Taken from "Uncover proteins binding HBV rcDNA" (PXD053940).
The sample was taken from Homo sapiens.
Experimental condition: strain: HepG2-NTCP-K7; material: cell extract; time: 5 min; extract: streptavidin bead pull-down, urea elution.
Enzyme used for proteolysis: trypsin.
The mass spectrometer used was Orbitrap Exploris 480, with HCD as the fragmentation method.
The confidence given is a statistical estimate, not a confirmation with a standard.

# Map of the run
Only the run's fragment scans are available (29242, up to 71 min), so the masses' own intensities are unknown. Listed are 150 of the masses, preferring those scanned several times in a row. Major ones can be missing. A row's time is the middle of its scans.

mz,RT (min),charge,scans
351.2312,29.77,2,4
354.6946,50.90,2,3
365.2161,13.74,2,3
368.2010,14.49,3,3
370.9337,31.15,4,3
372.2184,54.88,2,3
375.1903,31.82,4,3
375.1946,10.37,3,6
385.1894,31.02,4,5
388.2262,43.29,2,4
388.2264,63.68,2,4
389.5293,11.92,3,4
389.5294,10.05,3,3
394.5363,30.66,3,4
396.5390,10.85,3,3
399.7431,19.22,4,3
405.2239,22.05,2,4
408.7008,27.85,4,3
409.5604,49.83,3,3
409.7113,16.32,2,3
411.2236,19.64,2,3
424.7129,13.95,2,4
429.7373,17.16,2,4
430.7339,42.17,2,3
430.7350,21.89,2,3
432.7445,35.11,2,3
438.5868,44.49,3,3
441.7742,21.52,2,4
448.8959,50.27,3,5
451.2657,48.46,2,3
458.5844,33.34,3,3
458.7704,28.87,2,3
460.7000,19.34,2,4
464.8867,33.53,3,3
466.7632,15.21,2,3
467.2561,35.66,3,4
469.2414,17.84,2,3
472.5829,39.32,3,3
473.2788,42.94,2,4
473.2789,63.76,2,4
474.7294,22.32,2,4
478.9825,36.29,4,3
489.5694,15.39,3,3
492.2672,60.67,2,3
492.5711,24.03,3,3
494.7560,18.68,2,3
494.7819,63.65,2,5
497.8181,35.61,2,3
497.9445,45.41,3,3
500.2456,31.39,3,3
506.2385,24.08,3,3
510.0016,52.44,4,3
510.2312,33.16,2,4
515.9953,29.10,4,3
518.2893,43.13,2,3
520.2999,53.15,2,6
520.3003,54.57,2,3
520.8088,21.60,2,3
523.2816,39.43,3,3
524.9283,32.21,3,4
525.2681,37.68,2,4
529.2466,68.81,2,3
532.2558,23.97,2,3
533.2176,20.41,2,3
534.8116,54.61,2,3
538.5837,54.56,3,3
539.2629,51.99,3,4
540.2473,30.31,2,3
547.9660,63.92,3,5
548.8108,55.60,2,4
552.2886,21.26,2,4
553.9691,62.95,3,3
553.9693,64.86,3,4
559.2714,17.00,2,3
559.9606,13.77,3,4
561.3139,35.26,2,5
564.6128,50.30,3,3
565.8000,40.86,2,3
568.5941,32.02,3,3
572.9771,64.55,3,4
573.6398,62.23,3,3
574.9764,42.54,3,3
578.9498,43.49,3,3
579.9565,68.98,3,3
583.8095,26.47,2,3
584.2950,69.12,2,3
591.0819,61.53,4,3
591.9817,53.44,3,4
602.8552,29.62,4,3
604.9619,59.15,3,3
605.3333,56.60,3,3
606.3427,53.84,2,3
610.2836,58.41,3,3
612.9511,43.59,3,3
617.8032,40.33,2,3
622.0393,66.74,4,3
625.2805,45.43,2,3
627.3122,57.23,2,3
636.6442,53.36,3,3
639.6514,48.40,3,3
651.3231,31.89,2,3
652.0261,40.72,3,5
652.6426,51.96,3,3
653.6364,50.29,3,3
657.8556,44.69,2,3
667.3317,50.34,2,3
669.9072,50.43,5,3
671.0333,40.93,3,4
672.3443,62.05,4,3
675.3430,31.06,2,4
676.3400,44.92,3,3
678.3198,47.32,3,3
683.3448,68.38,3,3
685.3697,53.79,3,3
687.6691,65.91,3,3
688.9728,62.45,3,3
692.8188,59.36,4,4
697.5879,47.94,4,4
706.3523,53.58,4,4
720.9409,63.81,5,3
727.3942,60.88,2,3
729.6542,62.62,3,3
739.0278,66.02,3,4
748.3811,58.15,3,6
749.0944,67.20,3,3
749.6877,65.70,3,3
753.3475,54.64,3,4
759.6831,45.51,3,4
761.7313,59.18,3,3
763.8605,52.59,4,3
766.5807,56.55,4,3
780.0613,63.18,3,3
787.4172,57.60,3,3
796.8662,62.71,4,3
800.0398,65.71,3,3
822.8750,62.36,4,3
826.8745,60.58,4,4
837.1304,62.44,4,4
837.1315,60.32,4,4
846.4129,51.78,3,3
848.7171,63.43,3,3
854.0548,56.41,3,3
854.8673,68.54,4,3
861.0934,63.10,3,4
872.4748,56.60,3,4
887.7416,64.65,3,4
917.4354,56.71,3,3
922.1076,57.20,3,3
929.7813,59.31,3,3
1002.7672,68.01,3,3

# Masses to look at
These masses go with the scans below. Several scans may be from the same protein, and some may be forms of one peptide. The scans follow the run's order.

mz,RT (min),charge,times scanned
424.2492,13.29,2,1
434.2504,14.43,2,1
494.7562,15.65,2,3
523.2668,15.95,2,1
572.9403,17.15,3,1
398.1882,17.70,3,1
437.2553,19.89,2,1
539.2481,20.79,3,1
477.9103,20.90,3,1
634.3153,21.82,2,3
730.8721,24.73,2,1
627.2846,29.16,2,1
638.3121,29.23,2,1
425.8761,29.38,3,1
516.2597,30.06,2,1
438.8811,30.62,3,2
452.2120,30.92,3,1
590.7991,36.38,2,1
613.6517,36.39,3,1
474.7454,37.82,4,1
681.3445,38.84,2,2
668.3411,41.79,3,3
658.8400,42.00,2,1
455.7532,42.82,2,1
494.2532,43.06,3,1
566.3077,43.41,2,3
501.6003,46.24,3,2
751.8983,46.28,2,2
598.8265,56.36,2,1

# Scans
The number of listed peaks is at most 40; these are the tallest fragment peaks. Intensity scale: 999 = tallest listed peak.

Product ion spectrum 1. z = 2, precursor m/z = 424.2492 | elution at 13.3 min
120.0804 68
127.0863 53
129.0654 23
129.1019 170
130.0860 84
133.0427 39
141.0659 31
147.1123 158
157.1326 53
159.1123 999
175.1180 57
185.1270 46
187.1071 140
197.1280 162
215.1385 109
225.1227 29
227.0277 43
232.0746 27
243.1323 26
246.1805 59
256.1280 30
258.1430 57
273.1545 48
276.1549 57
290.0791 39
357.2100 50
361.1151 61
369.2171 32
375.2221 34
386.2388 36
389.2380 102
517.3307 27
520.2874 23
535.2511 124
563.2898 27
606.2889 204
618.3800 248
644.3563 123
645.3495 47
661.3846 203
Proposed peptide: SVTK[Carbamyl]LEK
Assignment confidence: tentative, 45%
Close rivals: [Carbamyl]-SVTKLEK (tentative, 40%)
Same sequence; the site is what is uncertain.
Fragments explained for the first candidate:
y1: 147.1123
y2: 276.1549
y3: 389.2380
y5: 661.3846
b2: 187.1071
y1-H2O: 129.1019
y1-NH3: 130.0860
y2-H2O: 258.1430
y5-NH3: 644.3563
a2: 159.1123
internal-LE-CO: 215.1385
internal-LE-H2O: 225.1227
internal-LE: 243.1323
internal-TK[Carbamyl]: 273.1545
internal-TK[Carbamyl]L: 386.2388

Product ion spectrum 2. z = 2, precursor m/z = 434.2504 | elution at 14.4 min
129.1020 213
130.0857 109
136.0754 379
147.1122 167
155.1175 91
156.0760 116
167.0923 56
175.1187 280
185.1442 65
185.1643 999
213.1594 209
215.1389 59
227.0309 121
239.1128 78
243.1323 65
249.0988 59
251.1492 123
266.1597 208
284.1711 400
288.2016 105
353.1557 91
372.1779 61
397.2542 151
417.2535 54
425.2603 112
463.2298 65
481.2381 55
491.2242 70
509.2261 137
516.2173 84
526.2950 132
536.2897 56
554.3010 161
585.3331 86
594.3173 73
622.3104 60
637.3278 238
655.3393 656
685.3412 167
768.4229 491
Proposed peptide: VLEELHK
Assignment confidence: confident, 99%
Peaks accounted for:
y1: 147.1122
y2: 284.1711
y3: 397.2542
y4: 526.2950
y5: 655.3393
y6: 768.4229
b2: 213.1594
y1-H2O: 129.1020
y1-NH3: 130.0857
y2-H2O: 266.1597
y5-H2O: 637.3278
a2: 185.1643
internal-LE-CO: 215.1389
internal-LE: 243.1323
internal-LH: 251.1492
internal-LEE: 372.1779
Likely also present: HTNYTMEHIR [z=3] - y1 175.1187, b2 239.1128, y2 288.2016, b3 353.1557, y3 425.2603, b4 516.2173, y4 554.3010, y5 685.3412

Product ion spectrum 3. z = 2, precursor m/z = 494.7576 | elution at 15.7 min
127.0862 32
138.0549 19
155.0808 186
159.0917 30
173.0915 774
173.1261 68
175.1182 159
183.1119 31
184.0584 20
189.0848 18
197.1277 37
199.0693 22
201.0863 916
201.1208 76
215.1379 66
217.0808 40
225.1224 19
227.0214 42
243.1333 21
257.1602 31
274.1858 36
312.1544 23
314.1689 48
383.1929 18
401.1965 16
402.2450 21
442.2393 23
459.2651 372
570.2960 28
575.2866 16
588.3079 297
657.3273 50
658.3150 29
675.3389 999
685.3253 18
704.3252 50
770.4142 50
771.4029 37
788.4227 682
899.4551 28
Proposed peptide: AELSEGQVR
Assignment confidence: confident, 99%
Peaks accounted for:
y1: 175.1182
y2: 274.1858
y3: 402.2450
y4: 459.2651
y5: 588.3079
y6: 675.3389
y7: 788.4227
b2: 201.0863
b3: 314.1689
y2-NH3: 257.1602
y4-NH3: 442.2393
y5-H2O: 570.2960
y6-H2O: 657.3273
y6-NH3: 658.3150
y7-H2O: 770.4142
y7-NH3: 771.4029
y8-H2O: 899.4551
b4-H2O: 383.1929
a2: 173.0915
internal-LS-CO: 173.1261
internal-LS-H2O: 183.1119
internal-SE-CO: 189.0848
internal-SE-H2O: 199.0693
internal-LS: 201.1208
internal-EL-CO: 215.1379
internal-SE: 217.0808
internal-EL-H2O: 225.1224
internal-EL: 243.1333

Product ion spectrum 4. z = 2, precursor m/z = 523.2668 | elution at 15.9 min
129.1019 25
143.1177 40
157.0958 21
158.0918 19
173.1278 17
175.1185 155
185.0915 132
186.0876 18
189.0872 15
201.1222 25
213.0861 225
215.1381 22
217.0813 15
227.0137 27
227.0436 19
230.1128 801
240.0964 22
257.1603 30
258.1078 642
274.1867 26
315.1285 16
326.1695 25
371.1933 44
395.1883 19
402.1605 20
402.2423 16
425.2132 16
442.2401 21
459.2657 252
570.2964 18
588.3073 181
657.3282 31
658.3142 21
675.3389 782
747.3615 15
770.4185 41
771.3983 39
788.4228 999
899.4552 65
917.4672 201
Compared with scan 3, the neutral mass is about 57.02 Da heavier. Shared peaks include scan 3's y1, y2, y3, y4, y5, y6 and y7. Moved by the same mass: that scan's b2 to 258.1078, b3 to 371.1933.
Proposed peptide: [Carbamidomethyl]-AELSEGQVR
Assignment confidence: leaning, 80%
Peaks accounted for:
y1: 175.1185
y2: 274.1867
y3: 402.2423
y4: 459.2657
y5: 588.3073
y6: 675.3389
y7: 788.4228
y8: 917.4672
b2: 258.1078
b3: 371.1933
y1-NH3: 158.0918
y2-NH3: 257.1603
y4-NH3: 442.2401
y5-H2O: 570.2964
y6-H2O: 657.3282
y6-NH3: 658.3142
y7-H2O: 770.4185
y7-NH3: 771.3983
y8-H2O: 899.4552
b2-H2O: 240.0964
a2: 230.1128
internal-LS-CO: 173.1278
internal-GQ: 186.0876
internal-SE-CO: 189.0872
internal-LS: 201.1222
internal-SE: 217.0813
internal-EGQ: 315.1285
internal-SEGQ: 402.1605

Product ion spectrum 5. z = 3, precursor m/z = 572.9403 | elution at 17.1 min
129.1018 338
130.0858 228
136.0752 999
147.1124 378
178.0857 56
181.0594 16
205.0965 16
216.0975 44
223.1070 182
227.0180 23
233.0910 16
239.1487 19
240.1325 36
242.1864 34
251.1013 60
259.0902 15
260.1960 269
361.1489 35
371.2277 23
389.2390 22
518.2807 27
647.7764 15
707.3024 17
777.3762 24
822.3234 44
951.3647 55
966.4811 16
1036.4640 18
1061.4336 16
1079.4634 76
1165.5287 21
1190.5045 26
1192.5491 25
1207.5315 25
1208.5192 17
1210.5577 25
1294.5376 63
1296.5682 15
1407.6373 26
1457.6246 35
Proposed peptide: YSQKEDRYEEEIK
Assignment confidence: confident, 99%
Peaks accounted for:
y1: 147.1124
y2: 260.1960
y3: 389.2390
y4: 518.2807
y7: 966.4811
y9: 1210.5577
y12++: 777.3762
b2: 251.1013
b11: 1457.6246
y1-H2O: 129.1018
y1-NH3: 130.0858
y2-H2O: 242.1864
y3-H2O: 371.2277
y9-H2O: 1192.5491
b2-H2O: 233.0910
b3-H2O: 361.1489
a2: 223.1070
internal-SQ: 216.0975
internal-EE: 259.0902
imm Y: 136.0752

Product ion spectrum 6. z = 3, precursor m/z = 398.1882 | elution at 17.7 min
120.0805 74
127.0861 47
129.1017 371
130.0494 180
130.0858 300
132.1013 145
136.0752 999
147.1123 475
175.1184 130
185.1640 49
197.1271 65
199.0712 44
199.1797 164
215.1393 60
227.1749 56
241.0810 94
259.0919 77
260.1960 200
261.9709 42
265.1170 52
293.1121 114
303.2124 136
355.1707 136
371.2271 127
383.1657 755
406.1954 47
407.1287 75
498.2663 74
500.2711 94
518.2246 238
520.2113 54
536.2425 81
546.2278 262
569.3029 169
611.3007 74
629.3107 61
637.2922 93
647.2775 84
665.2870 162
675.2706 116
Proposed peptide: EDRYEEE[Dehydrated]IK
Assignment confidence: doubtful, 35%
Close rivals: EDRYE[Dehydrated]EEIK (doubtful, 30%); EDRYEE[Dehydrated]EIK (doubtful, 25%)
Same sequence; the site is what is uncertain.
Fragments explained for the first candidate:
y1: 147.1123
y2: 260.1960
y3: 371.2271
y4: 500.2711
y5: 629.3107
y8+++: 355.1707
y1-H2O: 129.1017
y1-NH3: 130.0858
y5-H2O: 611.3007
b3-H2O: 383.1657
b4-H2O: 546.2278
b5-H2O: 675.2706
internal-EE[Dehydrated]: 241.0810
internal-EE: 259.0919
internal-YE-CO: 265.1170
internal-YE: 293.1121
imm Y: 136.0752

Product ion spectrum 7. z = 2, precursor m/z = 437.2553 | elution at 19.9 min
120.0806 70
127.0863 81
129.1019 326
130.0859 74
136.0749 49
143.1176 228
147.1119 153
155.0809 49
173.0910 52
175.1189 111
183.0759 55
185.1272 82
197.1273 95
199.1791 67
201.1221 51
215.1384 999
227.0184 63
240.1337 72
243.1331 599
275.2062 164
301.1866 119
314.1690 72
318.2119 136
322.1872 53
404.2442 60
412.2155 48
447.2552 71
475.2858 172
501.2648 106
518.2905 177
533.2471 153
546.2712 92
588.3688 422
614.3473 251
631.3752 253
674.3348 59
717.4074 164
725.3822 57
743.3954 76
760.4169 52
Proposed peptide: LELAEK[Carbamyl]K
Assignment confidence: fairly confident, 90%
Peaks accounted for:
y1: 147.1119
y2: 318.2119
y3: 447.2552
y4: 518.2905
y5: 631.3752
y6: 760.4169
b2: 243.1331
y1-H2O: 129.1019
y1-NH3: 130.0859
y2-NH3: 301.1866
y4-NH3: 501.2648
y5-NH3: 614.3473
y6-NH3: 743.3954
a2: 215.1384
internal-LA: 185.1272
internal-ELA: 314.1690

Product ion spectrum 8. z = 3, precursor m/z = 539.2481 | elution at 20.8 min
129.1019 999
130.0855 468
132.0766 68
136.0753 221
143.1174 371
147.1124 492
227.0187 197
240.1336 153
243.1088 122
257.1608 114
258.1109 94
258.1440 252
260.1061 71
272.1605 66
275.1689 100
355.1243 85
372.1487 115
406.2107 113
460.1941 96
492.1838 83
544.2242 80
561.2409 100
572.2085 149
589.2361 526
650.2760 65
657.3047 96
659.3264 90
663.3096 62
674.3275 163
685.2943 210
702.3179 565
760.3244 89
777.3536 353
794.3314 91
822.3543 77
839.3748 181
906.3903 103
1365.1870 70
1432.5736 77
Proposed peptide: [Carbamyl]-RMEELHNQEMQK
Assignment confidence: fairly confident, 85%
Peaks accounted for:
y1: 147.1124
y2: 275.1689
y3: 406.2107
y5: 663.3096
y6: 777.3536
b3: 460.1941
b4: 589.2361
b5: 702.3179
b6: 839.3748
y1-H2O: 129.1019
y1-NH3: 130.0855
y2-H2O: 257.1608
y2-NH3: 258.1440
y6-NH3: 760.3244
b4-NH3: 572.2085
b5-NH3: 685.2943
b6-NH3: 822.3543
a4: 561.2409
a5: 674.3275
internal-NQ: 243.1088
internal-MQ: 260.1061
internal-NQE: 372.1487

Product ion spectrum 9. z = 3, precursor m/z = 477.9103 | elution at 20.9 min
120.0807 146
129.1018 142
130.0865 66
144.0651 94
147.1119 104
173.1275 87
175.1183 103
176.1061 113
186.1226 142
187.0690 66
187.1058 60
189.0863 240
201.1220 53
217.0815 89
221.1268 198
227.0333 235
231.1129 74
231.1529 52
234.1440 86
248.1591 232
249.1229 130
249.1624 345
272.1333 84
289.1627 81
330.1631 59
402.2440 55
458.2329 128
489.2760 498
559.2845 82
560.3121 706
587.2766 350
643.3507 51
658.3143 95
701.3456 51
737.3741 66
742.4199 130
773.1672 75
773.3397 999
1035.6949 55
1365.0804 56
Proposed peptide: RETAEADVASLNR
Assignment confidence: confident, 99%
Peaks accounted for:
y1: 175.1183
y2: 289.1627
y3: 402.2440
y4: 489.2760
y5: 560.3121
b4: 458.2329
b5: 587.2766
b6: 658.3143
b7: 773.3397
y2-NH3: 272.1333
a5: 559.2845
internal-SL-CO: 173.1275
internal-AD: 187.0690
internal-SL: 201.1220

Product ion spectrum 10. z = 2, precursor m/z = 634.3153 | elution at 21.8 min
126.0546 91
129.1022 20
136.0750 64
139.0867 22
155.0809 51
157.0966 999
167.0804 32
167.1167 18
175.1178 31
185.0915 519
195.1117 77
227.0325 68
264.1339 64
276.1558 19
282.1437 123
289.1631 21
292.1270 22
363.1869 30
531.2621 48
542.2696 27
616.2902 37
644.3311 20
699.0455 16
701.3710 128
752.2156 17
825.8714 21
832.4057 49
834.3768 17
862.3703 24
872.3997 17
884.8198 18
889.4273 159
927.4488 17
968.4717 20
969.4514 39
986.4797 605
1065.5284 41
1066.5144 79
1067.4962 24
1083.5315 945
Proposed peptide: SPPPGMGLNQNR
Assignment confidence: confident, 99%
Peaks accounted for:
y1: 175.1178
y2: 289.1631
y4: 531.2621
y6: 701.3710
y7: 832.4057
y8: 889.4273
y9: 986.4797
y10: 1083.5315
y10++: 542.2696
b2: 185.0915
b3: 282.1437
y8-NH3: 872.3997
y9-NH3: 969.4514
y10-NH3: 1066.5144
b2-H2O: 167.0804
b3-H2O: 264.1339
b9-NH3: 834.3768
a2: 157.0966
internal-PG: 155.0809
internal-PP-CO: 167.1167
internal-PP: 195.1117

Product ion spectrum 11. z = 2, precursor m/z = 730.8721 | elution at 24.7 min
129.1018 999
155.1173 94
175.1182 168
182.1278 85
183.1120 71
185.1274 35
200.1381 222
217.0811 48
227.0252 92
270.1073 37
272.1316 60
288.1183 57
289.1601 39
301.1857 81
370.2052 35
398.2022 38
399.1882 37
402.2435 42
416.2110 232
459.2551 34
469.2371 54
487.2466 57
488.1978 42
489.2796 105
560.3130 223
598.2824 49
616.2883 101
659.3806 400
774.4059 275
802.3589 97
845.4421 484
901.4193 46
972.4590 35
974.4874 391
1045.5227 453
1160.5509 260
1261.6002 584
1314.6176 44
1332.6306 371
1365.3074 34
Proposed peptide: KATDAEADVASLNR
Assignment confidence: confident, 99%
Peaks accounted for:
y1: 175.1182
y2: 289.1601
y3: 402.2435
y4: 489.2796
y5: 560.3130
y6: 659.3806
y7: 774.4059
y8: 845.4421
y9: 974.4874
y10: 1045.5227
y11: 1160.5509
y12: 1261.6002
y13: 1332.6306
b2: 200.1381
b3: 301.1857
b4: 416.2110
b5: 487.2466
b6: 616.2883
b8: 802.3589
b9: 901.4193
b10: 972.4590
y2-NH3: 272.1316
y13-H2O: 1314.6176
b2-H2O: 182.1278
b2-NH3: 183.1120
b4-H2O: 398.2022
b4-NH3: 399.1882
b5-H2O: 469.2371
b6-H2O: 598.2824
a5: 459.2551
internal-TD: 217.0811
internal-ATD-H2O: 270.1073
internal-ATD: 288.1183

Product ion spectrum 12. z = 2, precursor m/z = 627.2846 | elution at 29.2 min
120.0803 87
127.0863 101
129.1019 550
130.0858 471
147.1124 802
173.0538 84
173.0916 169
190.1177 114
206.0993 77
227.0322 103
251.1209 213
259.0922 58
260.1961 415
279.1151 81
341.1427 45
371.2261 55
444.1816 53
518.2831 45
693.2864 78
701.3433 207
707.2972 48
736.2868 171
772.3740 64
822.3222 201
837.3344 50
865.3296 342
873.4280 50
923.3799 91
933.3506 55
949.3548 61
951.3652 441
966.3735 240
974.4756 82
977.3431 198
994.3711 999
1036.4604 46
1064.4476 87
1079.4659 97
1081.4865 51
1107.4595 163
Compared with scan 5, this peptide measures about 463.24 Da lighter. The peaks in common include that scan's y1, y2 and y4. Shifted by that mass: that scan's b11 to 994.3711 (b7 here).
Proposed peptide: [Carbamyl]-EDRYEEEIK
Assignment confidence: leaning, 80%
Peaks accounted for:
y1: 147.1124
y2: 260.1961
y4: 518.2831
b1: 173.0538
b3: 444.1816
b5: 736.2868
b6: 865.3296
b7: 994.3711
b8: 1107.4595
y1-H2O: 129.1019
y1-NH3: 130.0858
y3-H2O: 371.2261
b7-NH3: 977.3431
a6: 837.3344
a7: 966.3735
a8: 1079.4659
internal-EE: 259.0922

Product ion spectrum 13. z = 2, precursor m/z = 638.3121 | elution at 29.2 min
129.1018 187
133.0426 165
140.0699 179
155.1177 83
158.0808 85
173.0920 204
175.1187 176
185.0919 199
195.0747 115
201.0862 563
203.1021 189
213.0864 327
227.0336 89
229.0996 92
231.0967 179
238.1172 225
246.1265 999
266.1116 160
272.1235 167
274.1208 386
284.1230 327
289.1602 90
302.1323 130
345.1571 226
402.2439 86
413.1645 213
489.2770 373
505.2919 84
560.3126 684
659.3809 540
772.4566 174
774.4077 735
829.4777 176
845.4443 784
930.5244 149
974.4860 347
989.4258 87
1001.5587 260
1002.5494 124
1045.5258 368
Against scan 9, this peptide measures about 156.10 Da lighter. Shared peaks include that scan's y1, y2, y3, y4 and y5. Moved by the same mass: that scan's b4 to 302.1323 (b3 here).
Proposed peptide: ETAEADVASLNR
Assignment confidence: confident, 99%
Peaks accounted for:
y1: 175.1187
y2: 289.1602
y3: 402.2439
y4: 489.2770
y5: 560.3126
y6: 659.3809
y7: 774.4077
y8: 845.4443
y9: 974.4860
y10: 1045.5258
b2: 231.0967
b3: 302.1323
b2-H2O: 213.0864
b3-H2O: 284.1230
b4-H2O: 413.1645
a2: 203.1021
internal-TA: 173.0920
internal-AE: 201.0862
internal-AEA: 272.1235
Likely also present: C[Carbamidomethyl]LATGPGIASTVK [z=2] - b2 274.1208, b3 345.1571, y8 772.4566, y9 829.4777, y10 930.5244, y11 1001.5587

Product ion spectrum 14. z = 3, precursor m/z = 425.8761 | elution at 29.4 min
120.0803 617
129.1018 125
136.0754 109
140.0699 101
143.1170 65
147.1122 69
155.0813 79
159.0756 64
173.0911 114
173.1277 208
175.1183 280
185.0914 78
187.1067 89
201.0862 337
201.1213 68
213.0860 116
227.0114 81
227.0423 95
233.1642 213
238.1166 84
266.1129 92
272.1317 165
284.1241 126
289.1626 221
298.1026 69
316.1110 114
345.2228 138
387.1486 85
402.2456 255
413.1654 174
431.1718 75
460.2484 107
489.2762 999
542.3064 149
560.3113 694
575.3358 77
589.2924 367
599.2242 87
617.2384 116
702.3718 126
The same neutral mass as scan 13, at another charge and at about the same time. Recurring here: scan 13's y1, y2, y3, y4 and y5.
Proposed peptide: ETAEADVASLNR
Assignment confidence: confident, 99%
Peaks accounted for:
y1: 175.1183
y2: 289.1626
y3: 402.2456
y4: 489.2762
y5: 560.3113
b4: 431.1718
b6: 617.2384
y2-NH3: 272.1317
y5-H2O: 542.3064
b2-H2O: 213.0860
b3-H2O: 284.1241
b4-H2O: 413.1654
b6-H2O: 599.2242
internal-TA-H2O: 155.0813
internal-AS: 159.0756
internal-TA: 173.0911
internal-SL-CO: 173.1277
internal-AE: 201.0862
internal-SL: 201.1213
internal-EAD-H2O: 298.1026
internal-EAD: 316.1110
internal-AEAD: 387.1486

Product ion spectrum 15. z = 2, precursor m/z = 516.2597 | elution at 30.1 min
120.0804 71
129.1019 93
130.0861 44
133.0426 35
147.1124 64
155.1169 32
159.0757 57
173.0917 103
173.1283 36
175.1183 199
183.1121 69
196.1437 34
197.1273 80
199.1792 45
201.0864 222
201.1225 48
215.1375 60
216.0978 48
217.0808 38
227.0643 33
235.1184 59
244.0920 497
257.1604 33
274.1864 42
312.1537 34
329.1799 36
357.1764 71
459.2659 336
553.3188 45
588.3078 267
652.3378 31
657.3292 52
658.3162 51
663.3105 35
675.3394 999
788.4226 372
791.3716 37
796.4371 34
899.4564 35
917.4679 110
Compared with scan 3, this peptide measures about 43.00 Da heavier. Shared peaks include scan 3's y1, y2, y4, y5, y6 and y7. Moved by the same mass: scan 3's b2 to 244.0920, b3 to 357.1764.
Proposed peptide: [Carbamyl]-AELSEGQVR
Assignment confidence: fairly confident, 85%
Peaks accounted for:
y1: 175.1183
y2: 274.1864
y4: 459.2659
y5: 588.3078
y6: 675.3394
y7: 788.4226
y8: 917.4679
b2: 244.0920
b3: 357.1764
y2-NH3: 257.1604
y6-H2O: 657.3292
y6-NH3: 658.3162
y8-H2O: 899.4564
a2: 216.0978
a3: 329.1799
internal-LS-CO: 173.1283
internal-LS-H2O: 183.1121
internal-LS: 201.1225
internal-SE: 217.0808

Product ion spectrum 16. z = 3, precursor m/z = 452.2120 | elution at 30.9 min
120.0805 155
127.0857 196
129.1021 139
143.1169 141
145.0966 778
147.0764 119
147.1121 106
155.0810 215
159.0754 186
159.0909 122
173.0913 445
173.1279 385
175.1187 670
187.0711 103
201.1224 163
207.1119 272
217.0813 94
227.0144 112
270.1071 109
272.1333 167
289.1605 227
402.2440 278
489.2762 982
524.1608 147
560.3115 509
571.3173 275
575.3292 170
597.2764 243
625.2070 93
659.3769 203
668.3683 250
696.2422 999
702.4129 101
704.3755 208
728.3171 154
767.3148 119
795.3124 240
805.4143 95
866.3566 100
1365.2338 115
Relative to scan 11, the neutral mass is about 106.12 Da lighter. Shared peaks include scan 11's y1, y2, y3, y4, y5 and y6. Shifted by that mass: that scan's b8 to 696.2422 (b7 here), b9 to 795.3124 (b8 here).
Proposed peptide: ATDAEADVASLNR + a sodium ion in place of a proton (+21.982 Da) (site open)
Assignment confidence: fairly confident, 90%
Peaks accounted for:
y1: 175.1187
y2: 289.1605
y3: 402.2440
y4: 489.2762
y5: 560.3115
y6: 659.3769
b2: 173.0913
b7: 696.2422
b8: 795.3124
y2-NH3: 272.1333
b2-H2O: 155.0810
a2: 145.0966
a8: 767.3148
internal-AS: 159.0754
internal-SL-CO: 173.1279
internal-AD: 187.0711
internal-SL: 201.1224

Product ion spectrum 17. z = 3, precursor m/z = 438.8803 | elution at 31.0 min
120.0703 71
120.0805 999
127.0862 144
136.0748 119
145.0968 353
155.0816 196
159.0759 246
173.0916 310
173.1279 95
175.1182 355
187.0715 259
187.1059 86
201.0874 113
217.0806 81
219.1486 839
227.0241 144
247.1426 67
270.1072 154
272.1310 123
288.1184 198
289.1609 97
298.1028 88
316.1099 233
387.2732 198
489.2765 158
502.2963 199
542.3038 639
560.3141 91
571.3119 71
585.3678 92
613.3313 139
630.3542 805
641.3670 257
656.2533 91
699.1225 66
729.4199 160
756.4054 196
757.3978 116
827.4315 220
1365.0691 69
Proposed peptide: ATDAEAD[Dehydrated]VASLNR
Assignment confidence: tentative, 45%
Close rivals: ATDAEADVAS[Dehydrated]LNR (doubtful, 10%)
Same sequence; the site is what is uncertain.
Fragments explained for the first candidate:
y1: 175.1182
y2: 289.1609
y4: 489.2765
y5: 560.3141
y8: 827.4315
b2: 173.0916
b3: 288.1184
b7: 656.2533
y2-NH3: 272.1310
y5-H2O: 542.3038
y6-H2O: 641.3670
b2-H2O: 155.0816
b3-H2O: 270.1072
a2: 145.0968
internal-EAD[Dehydrated]: 298.1028

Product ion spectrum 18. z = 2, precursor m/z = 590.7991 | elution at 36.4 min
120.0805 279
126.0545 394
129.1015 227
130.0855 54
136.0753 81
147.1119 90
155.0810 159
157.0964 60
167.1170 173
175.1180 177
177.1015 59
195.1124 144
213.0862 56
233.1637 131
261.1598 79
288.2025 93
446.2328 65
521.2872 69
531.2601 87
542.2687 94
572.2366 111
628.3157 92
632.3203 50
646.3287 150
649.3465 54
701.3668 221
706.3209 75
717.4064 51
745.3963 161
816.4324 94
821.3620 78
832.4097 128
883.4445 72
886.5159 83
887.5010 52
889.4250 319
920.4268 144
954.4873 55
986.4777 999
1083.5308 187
Relative to scan 10, this peptide measures about 87.03 Da lighter. Shared peaks include scan 10's y1, y4, y6, y7, y8, y9, y10 and y10++. Moved by the same mass: that scan's b3 to 195.1124 (b2 here).
Proposed peptide: PPPGMGLNQNR
Assignment confidence: confident, 99%
Peaks accounted for:
y1: 175.1180
y4: 531.2601
y6: 701.3668
y7: 832.4097
y8: 889.4250
y9: 986.4777
y10: 1083.5308
y10++: 542.2687
b2: 195.1124
b2-H2O: 177.1015
b7-H2O: 632.3203
a2: 167.1170
internal-PG: 155.0810

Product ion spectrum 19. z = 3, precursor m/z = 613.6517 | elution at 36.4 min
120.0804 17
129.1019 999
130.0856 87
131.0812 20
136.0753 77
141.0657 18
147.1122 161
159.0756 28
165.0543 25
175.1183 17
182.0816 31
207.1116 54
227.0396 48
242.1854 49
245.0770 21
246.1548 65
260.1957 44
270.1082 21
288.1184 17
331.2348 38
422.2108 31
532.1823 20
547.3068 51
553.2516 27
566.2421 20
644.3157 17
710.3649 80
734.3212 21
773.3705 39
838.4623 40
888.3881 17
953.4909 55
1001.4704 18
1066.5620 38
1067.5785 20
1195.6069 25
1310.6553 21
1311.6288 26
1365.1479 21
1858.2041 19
Proposed peptide: LKGTEDELDKYSEALK
Assignment confidence: confident, 99%
Peaks accounted for:
y1: 147.1122
y2: 260.1957
y3: 331.2348
y5: 547.3068
y6: 710.3649
y7: 838.4623
y8: 953.4909
y9: 1066.5620
y10: 1195.6069
y11: 1310.6553
b2: 242.1854
b6: 644.3157
b7: 773.3705
b9: 1001.4704
y1-H2O: 129.1019
y1-NH3: 130.0856
internal-GTE-H2O: 270.1082
internal-GTE: 288.1184
imm Y: 136.0753

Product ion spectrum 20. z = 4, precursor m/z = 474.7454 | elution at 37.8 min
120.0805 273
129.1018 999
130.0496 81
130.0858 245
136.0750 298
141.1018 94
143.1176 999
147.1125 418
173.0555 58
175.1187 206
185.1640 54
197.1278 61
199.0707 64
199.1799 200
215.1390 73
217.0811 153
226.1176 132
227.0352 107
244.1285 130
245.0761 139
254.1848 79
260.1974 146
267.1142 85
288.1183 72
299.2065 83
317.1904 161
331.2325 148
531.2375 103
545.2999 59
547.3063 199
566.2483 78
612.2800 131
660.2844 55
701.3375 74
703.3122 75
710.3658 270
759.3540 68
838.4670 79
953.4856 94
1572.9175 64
Against scan 19, this peptide measures about 57.02 Da heavier. The peaks in common include scan 19's y1, y2, y3, y5, y6, y7 and y8. Moved by the same mass: scan 19's b2 to 299.2065, b6 to 701.3375.
Proposed peptide: [Carbamidomethyl]-LKGTEDELDKYSEALK
Assignment confidence: tentative, 60%
Close rivals: LK[Carbamidomethyl]GTEDELDKYSEALK (doubtful, 10%)
Same sequence; the site is what is uncertain.
Fragments explained for the first candidate:
y1: 147.1125
y2: 260.1974
y3: 331.2325
y5: 547.3063
y6: 710.3658
y7: 838.4670
y8: 953.4856
b2: 299.2065
b6: 701.3375
y1-H2O: 129.1018
y1-NH3: 130.0858
b2-H2O++: 141.1018
a1: 143.1176
internal-SE-H2O: 199.0707
internal-SE: 217.0811
internal-DK: 244.1285
internal-ED: 245.0761
internal-GTE: 288.1183
imm Y: 136.0750

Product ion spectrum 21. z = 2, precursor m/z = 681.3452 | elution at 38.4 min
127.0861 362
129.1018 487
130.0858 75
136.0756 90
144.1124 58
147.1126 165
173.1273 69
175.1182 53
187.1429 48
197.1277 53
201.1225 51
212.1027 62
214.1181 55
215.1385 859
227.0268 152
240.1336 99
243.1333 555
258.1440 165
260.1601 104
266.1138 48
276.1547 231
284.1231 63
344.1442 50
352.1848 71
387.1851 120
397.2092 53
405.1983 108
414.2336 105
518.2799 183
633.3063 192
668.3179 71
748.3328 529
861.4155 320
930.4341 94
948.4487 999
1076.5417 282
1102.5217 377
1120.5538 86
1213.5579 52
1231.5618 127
Proposed peptide: LEK[Carbamyl]SIDDLEEK
Assignment confidence: leaning, 75%
Close rivals: [Carbamyl]-LEKSIDDLEEK (doubtful, 10%)
Same sequence; the site is what is uncertain.
Fragments explained for the first candidate:
y1: 147.1126
y2: 276.1547
y3: 405.1983
y4: 518.2799
y5: 633.3063
y6: 748.3328
y7: 861.4155
y8: 948.4487
b2: 243.1333
b3: 414.2336
y1-H2O: 129.1018
y1-NH3: 130.0858
y2-H2O: 258.1440
y3-H2O: 387.1851
y8-H2O: 930.4341
y9-NH3: 1102.5217
y10-NH3: 1231.5618
b3-NH3: 397.2092
a2: 215.1385
internal-SI-CO: 173.1273
internal-SI: 201.1225
internal-IDD: 344.1442

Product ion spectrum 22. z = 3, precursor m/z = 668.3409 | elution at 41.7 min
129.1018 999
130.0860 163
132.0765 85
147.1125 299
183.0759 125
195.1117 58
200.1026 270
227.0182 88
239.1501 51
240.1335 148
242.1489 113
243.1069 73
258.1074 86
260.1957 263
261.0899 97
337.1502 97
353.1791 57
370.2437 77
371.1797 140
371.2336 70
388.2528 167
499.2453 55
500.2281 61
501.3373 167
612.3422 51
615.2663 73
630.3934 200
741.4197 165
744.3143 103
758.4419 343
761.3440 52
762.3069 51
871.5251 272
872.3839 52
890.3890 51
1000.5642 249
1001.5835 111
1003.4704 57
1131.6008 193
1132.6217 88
Proposed peptide: unknown

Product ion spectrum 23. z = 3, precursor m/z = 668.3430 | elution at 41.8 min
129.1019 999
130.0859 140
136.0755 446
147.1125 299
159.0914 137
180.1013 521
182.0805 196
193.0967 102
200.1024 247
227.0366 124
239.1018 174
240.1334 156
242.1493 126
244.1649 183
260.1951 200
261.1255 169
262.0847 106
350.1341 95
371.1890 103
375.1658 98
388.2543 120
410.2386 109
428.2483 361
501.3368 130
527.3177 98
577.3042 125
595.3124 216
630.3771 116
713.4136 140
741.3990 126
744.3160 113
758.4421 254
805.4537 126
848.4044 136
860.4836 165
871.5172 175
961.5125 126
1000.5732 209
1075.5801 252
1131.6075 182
Proposed peptide: AQK[Carbamyl]DEEKMEIQEIQLK
Assignment confidence: leaning, 65%
Close rivals: [Carbamyl]-AQKDEEKMEIQEIQLK (doubtful, 15%)
Same sequence; the site is what is uncertain.
Fragments explained for the first candidate:
y1: 147.1125
y2: 260.1951
y3: 388.2543
y4: 501.3368
y5: 630.3771
y6: 758.4421
y7: 871.5172
y8: 1000.5732
y9: 1131.6075
b2: 200.1024
b6: 744.3160
y1-H2O: 129.1019
y1-NH3: 130.0859
internal-EIQ: 371.1890

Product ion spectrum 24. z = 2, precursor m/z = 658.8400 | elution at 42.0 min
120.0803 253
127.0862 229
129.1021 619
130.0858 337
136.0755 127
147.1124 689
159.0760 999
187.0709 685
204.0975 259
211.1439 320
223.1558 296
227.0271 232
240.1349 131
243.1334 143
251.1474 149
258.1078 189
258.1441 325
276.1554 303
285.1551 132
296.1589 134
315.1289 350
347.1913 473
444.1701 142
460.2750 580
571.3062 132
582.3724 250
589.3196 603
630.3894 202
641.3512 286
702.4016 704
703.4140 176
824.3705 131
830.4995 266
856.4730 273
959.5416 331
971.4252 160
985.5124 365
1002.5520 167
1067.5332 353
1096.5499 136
Proposed peptide: DAQEK[Carbamyl]LELAEK
Assignment confidence: fairly confident, 90%
Peaks accounted for:
y1: 147.1124
y2: 276.1554
y3: 347.1913
y4: 460.2750
y5: 589.3196
y6: 702.4016
y8: 1002.5520
b2: 187.0709
b3: 315.1289
b4: 444.1701
y1-H2O: 129.1021
y1-NH3: 130.0858
y2-H2O: 258.1441
y5-H2O: 571.3062
y7-NH3: 856.4730
y8-NH3: 985.5124
a2: 159.0760
internal-LE: 243.1334
internal-QE: 258.1078

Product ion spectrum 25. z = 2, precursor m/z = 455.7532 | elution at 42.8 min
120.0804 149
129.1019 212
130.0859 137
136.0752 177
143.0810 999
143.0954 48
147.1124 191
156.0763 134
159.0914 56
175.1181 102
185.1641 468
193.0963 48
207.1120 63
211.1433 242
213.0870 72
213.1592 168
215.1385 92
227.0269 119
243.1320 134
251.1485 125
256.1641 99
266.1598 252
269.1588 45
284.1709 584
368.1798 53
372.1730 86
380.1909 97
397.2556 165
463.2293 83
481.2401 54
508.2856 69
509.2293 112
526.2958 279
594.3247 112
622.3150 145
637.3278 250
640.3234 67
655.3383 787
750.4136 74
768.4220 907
Relative to scan 2, this peptide measures about 43.01 Da heavier. Recurring here: scan 2's y1, y2, y3, y4, y5 and y6. Moved by the same mass: that scan's b2 to 256.1641.
Proposed peptide: [Carbamyl]-VLEELHK
Assignment confidence: fairly confident, 85%
Peaks accounted for:
y1: 147.1124
y2: 284.1709
y3: 397.2556
y4: 526.2958
y5: 655.3383
y6: 768.4220
b1: 143.0810
b2: 256.1641
y1-H2O: 129.1019
y1-NH3: 130.0859
y2-H2O: 266.1598
y4-H2O: 508.2856
y5-H2O: 637.3278
y6-H2O: 750.4136
internal-LE-CO: 215.1385
internal-LE: 243.1320
internal-LH: 251.1485
internal-LEE: 372.1730
internal-ELH: 380.1909

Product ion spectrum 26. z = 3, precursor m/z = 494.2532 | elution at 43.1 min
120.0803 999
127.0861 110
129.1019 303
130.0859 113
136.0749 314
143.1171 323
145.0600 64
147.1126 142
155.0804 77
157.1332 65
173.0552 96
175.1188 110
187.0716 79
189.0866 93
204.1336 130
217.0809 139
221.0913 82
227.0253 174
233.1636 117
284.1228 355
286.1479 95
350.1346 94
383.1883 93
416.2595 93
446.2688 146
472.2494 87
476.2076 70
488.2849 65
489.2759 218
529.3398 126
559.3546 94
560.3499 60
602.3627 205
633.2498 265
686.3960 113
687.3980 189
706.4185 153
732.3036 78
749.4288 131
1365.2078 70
Proposed peptide: YGEPGEVFINK[Carbamyl]GK
Assignment confidence: fairly confident, 90%
Peaks accounted for:
y1: 147.1126
y2: 204.1336
y4: 489.2759
y5: 602.3627
y6: 749.4288
b2: 221.0913
b3: 350.1346
b6: 633.2498
y1-H2O: 129.1019
y1-NH3: 130.0859
y4-NH3: 472.2494
internal-PG-CO: 127.0861
internal-PG: 155.0804
internal-GE: 187.0716
internal-GEP: 284.1228
internal-NK[Carbamyl]: 286.1479
imm F: 120.0803
imm Y: 136.0749

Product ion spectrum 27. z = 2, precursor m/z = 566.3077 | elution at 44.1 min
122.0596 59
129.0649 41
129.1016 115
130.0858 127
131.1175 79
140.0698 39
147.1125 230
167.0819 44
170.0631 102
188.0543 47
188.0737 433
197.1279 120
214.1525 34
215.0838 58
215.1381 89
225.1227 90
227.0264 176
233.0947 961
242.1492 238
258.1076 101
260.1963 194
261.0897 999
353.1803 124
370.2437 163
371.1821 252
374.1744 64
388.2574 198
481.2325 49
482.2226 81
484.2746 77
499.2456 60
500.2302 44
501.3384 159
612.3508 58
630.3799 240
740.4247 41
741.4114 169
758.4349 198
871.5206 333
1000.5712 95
Proposed peptide: MELQEIQLK
Assignment confidence: tentative, 50%
Close rivals: MEIQEIQLK (tentative, 50%)
These differ only by I and L, which have the same mass.
Fragments explained for the first candidate:
y1: 147.1125
y2: 260.1963
y3: 388.2574
y4: 501.3384
y5: 630.3799
y6: 758.4349
y7: 871.5206
y8: 1000.5712
b2: 261.0897
b3: 374.1744
y1-H2O: 129.1016
y1-NH3: 130.0858
y3-H2O: 370.2437
y6-H2O: 740.4247
y6-NH3: 741.4114
a2: 233.0947
internal-LQ-CO: 214.1525
internal-LQ: 242.1492
internal-QE: 258.1076
internal-LQEI: 484.2746
internal-ELQE: 500.2302

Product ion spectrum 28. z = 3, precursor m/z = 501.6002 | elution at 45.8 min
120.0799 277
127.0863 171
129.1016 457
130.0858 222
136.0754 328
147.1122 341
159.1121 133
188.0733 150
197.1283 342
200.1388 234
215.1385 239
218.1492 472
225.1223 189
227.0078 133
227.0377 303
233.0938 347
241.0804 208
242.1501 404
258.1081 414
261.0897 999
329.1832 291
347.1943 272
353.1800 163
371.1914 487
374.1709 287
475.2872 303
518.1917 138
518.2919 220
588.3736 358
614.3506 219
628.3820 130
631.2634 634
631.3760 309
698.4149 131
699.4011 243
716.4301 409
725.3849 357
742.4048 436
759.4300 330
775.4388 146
Proposed peptide: MELQEIQLK[Carbamyl]EAK
Assignment confidence: tentative, 45%
Close rivals: MEIQEIQLK[Carbamyl]EAK (tentative, 45%)
These differ only by I and L, which have the same mass.
Fragments explained for the first candidate:
y1: 147.1122
y2: 218.1492
y3: 347.1943
y4: 518.2919
y5: 631.3760
y6: 759.4300
b2: 261.0897
b3: 374.1709
y1-H2O: 129.1016
y1-NH3: 130.0858
y2-H2O: 200.1388
y3-H2O: 329.1832
y5-NH3: 614.3506
y6-NH3: 742.4048
a2: 233.0938
internal-LQ: 242.1501
internal-QE: 258.1081
internal-ELQ-H2O: 353.1800
internal-ELQ: 371.1914

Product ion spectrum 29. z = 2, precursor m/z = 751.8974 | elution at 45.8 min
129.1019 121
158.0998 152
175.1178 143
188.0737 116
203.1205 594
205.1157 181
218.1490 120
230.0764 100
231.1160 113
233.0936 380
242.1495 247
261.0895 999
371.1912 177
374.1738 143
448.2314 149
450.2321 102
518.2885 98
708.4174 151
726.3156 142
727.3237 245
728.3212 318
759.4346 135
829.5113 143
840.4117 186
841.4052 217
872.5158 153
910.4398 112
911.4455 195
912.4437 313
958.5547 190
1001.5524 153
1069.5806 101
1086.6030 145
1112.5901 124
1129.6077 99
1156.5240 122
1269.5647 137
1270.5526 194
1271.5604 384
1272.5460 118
Proposed peptide: MELQEIQLK[Carbamyl]EAK
Assignment confidence: tentative, 45%
Close rivals: MEIQEIQLK[Carbamyl]EAK (tentative, 45%)
These differ only by I and L, which have the same mass.
Fragments explained for the first candidate:
y2: 218.1490
y4: 518.2885
y6: 759.4346
y7: 872.5158
y8: 1001.5524
y9: 1129.6077
b2: 261.0895
b3: 374.1738
y1-H2O: 129.1019
y9-NH3: 1112.5901
b6-NH3: 727.3237
a2: 233.0936
internal-ELQ: 371.1912

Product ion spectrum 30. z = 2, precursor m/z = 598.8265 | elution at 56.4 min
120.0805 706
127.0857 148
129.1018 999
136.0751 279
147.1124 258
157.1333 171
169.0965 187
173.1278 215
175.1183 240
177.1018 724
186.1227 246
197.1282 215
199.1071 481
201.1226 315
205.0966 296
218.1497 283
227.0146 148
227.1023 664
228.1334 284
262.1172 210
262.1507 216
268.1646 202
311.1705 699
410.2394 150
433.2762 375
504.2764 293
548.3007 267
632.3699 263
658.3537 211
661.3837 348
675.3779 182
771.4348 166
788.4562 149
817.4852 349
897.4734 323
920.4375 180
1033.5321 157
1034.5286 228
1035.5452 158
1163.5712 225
Proposed peptide: GFGFIK[Carbamyl]LESR
Assignment confidence: fairly confident, 90%
Peaks accounted for:
y1: 175.1183
y2: 262.1507
y4: 504.2764
y5: 675.3779
y6: 788.4562
b2: 205.0966
b3: 262.1172
y5-NH3: 658.3537
y6-NH3: 771.4348
a2: 177.1018
imm F: 120.0805

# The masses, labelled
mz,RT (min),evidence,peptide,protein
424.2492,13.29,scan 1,SVTK[Carbamyl]LEK (site uncertain),TPM1
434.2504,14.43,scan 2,VLEELHK,TPM1
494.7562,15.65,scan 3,AELSEGQVR,a variant or close relative of TPM1
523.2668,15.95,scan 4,[Carbamidomethyl]-AELSEGQVR (uncertain),"a variant or close relative of TPM1, if the peptide is right"
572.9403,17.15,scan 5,YSQKEDRYEEEIK,TPM1
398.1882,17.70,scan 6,EDRYEEE[Dehydrated]IK (site uncertain),TPM1
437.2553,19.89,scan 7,LELAEK[Carbamyl]K,TPM1 (or a close relative)
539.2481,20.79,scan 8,[Carbamyl]-RMEELHNQEMQK,SFPQ
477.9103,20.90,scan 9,RETAEADVASLNR,a variant or close relative of TPM1
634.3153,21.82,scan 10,SPPPGMGLNQNR,SFPQ
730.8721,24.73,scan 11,KATDAEADVASLNR,TPM1 (or a close relative)
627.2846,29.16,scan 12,[Carbamyl]-EDRYEEEIK (uncertain),"TPM1, if the peptide is right"
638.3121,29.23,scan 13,ETAEADVASLNR,a variant or close relative of TPM1
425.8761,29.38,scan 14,ETAEADVASLNR,a variant or close relative of TPM1
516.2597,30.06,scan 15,[Carbamyl]-AELSEGQVR,a variant or close relative of TPM1
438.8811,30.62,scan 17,ATDAEAD[Dehydrated]VASLNR (only a guess),"TPM1 (or a close relative), if the peptide is right"
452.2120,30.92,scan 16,ATDAEADVASLNR + a sodium ion in place of a proton (+21.982 Da) (site open),TPM1 (or a close relative)
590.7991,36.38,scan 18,PPPGMGLNQNR,SFPQ
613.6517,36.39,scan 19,LKGTEDELDKYSEALK,TPM1 (or a close relative)
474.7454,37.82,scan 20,[Carbamidomethyl]-LKGTEDELDKYSEALK (uncertain),"TPM1 (or a close relative), if the peptide is right"
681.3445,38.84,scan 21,LEK[Carbamyl]SIDDLEEK (site uncertain),a variant or close relative of TPM1
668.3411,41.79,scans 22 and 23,AQK[Carbamyl]DEEKMEIQEIQLK (uncertain),"TPM1, if the peptide is right"
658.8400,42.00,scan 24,DAQEK[Carbamyl]LELAEK,TPM1 (or a close relative)
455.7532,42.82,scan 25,[Carbamyl]-VLEELHK,TPM1
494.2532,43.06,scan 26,YGEPGEVFINK[Carbamyl]GK,SFPQ
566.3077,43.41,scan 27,MELQEIQLK (I or L uncertain),TPM1 (or a close relative)
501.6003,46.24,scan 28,MELQEIQLK[Carbamyl]EAK (I or L uncertain),TPM1 (or a close relative)
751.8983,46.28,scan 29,MELQEIQLK[Carbamyl]EAK (I or L uncertain),TPM1 (or a close relative)
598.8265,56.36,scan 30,GFGFIK[Carbamyl]LESR,SFPQ

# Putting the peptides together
- Scans 1, 3, 5, 6, 7, 9, 11, 13, 14, 15, 16, 19, 21, 24, 27, 28 and 29: 14 peptides of Tropomyosin alpha-1 chain (TPM1, P09493) or of its close relatives. Scans 4, 12, 17, 20 and 23 may belong here too.
- Scans 8, 10, 18, 26 and 30: 5 peptides of Splicing factor, proline- and glutamine-rich (SFPQ, P23246). These scans cover residues 33-44, 320-342 and 548-559 of its 707 residues.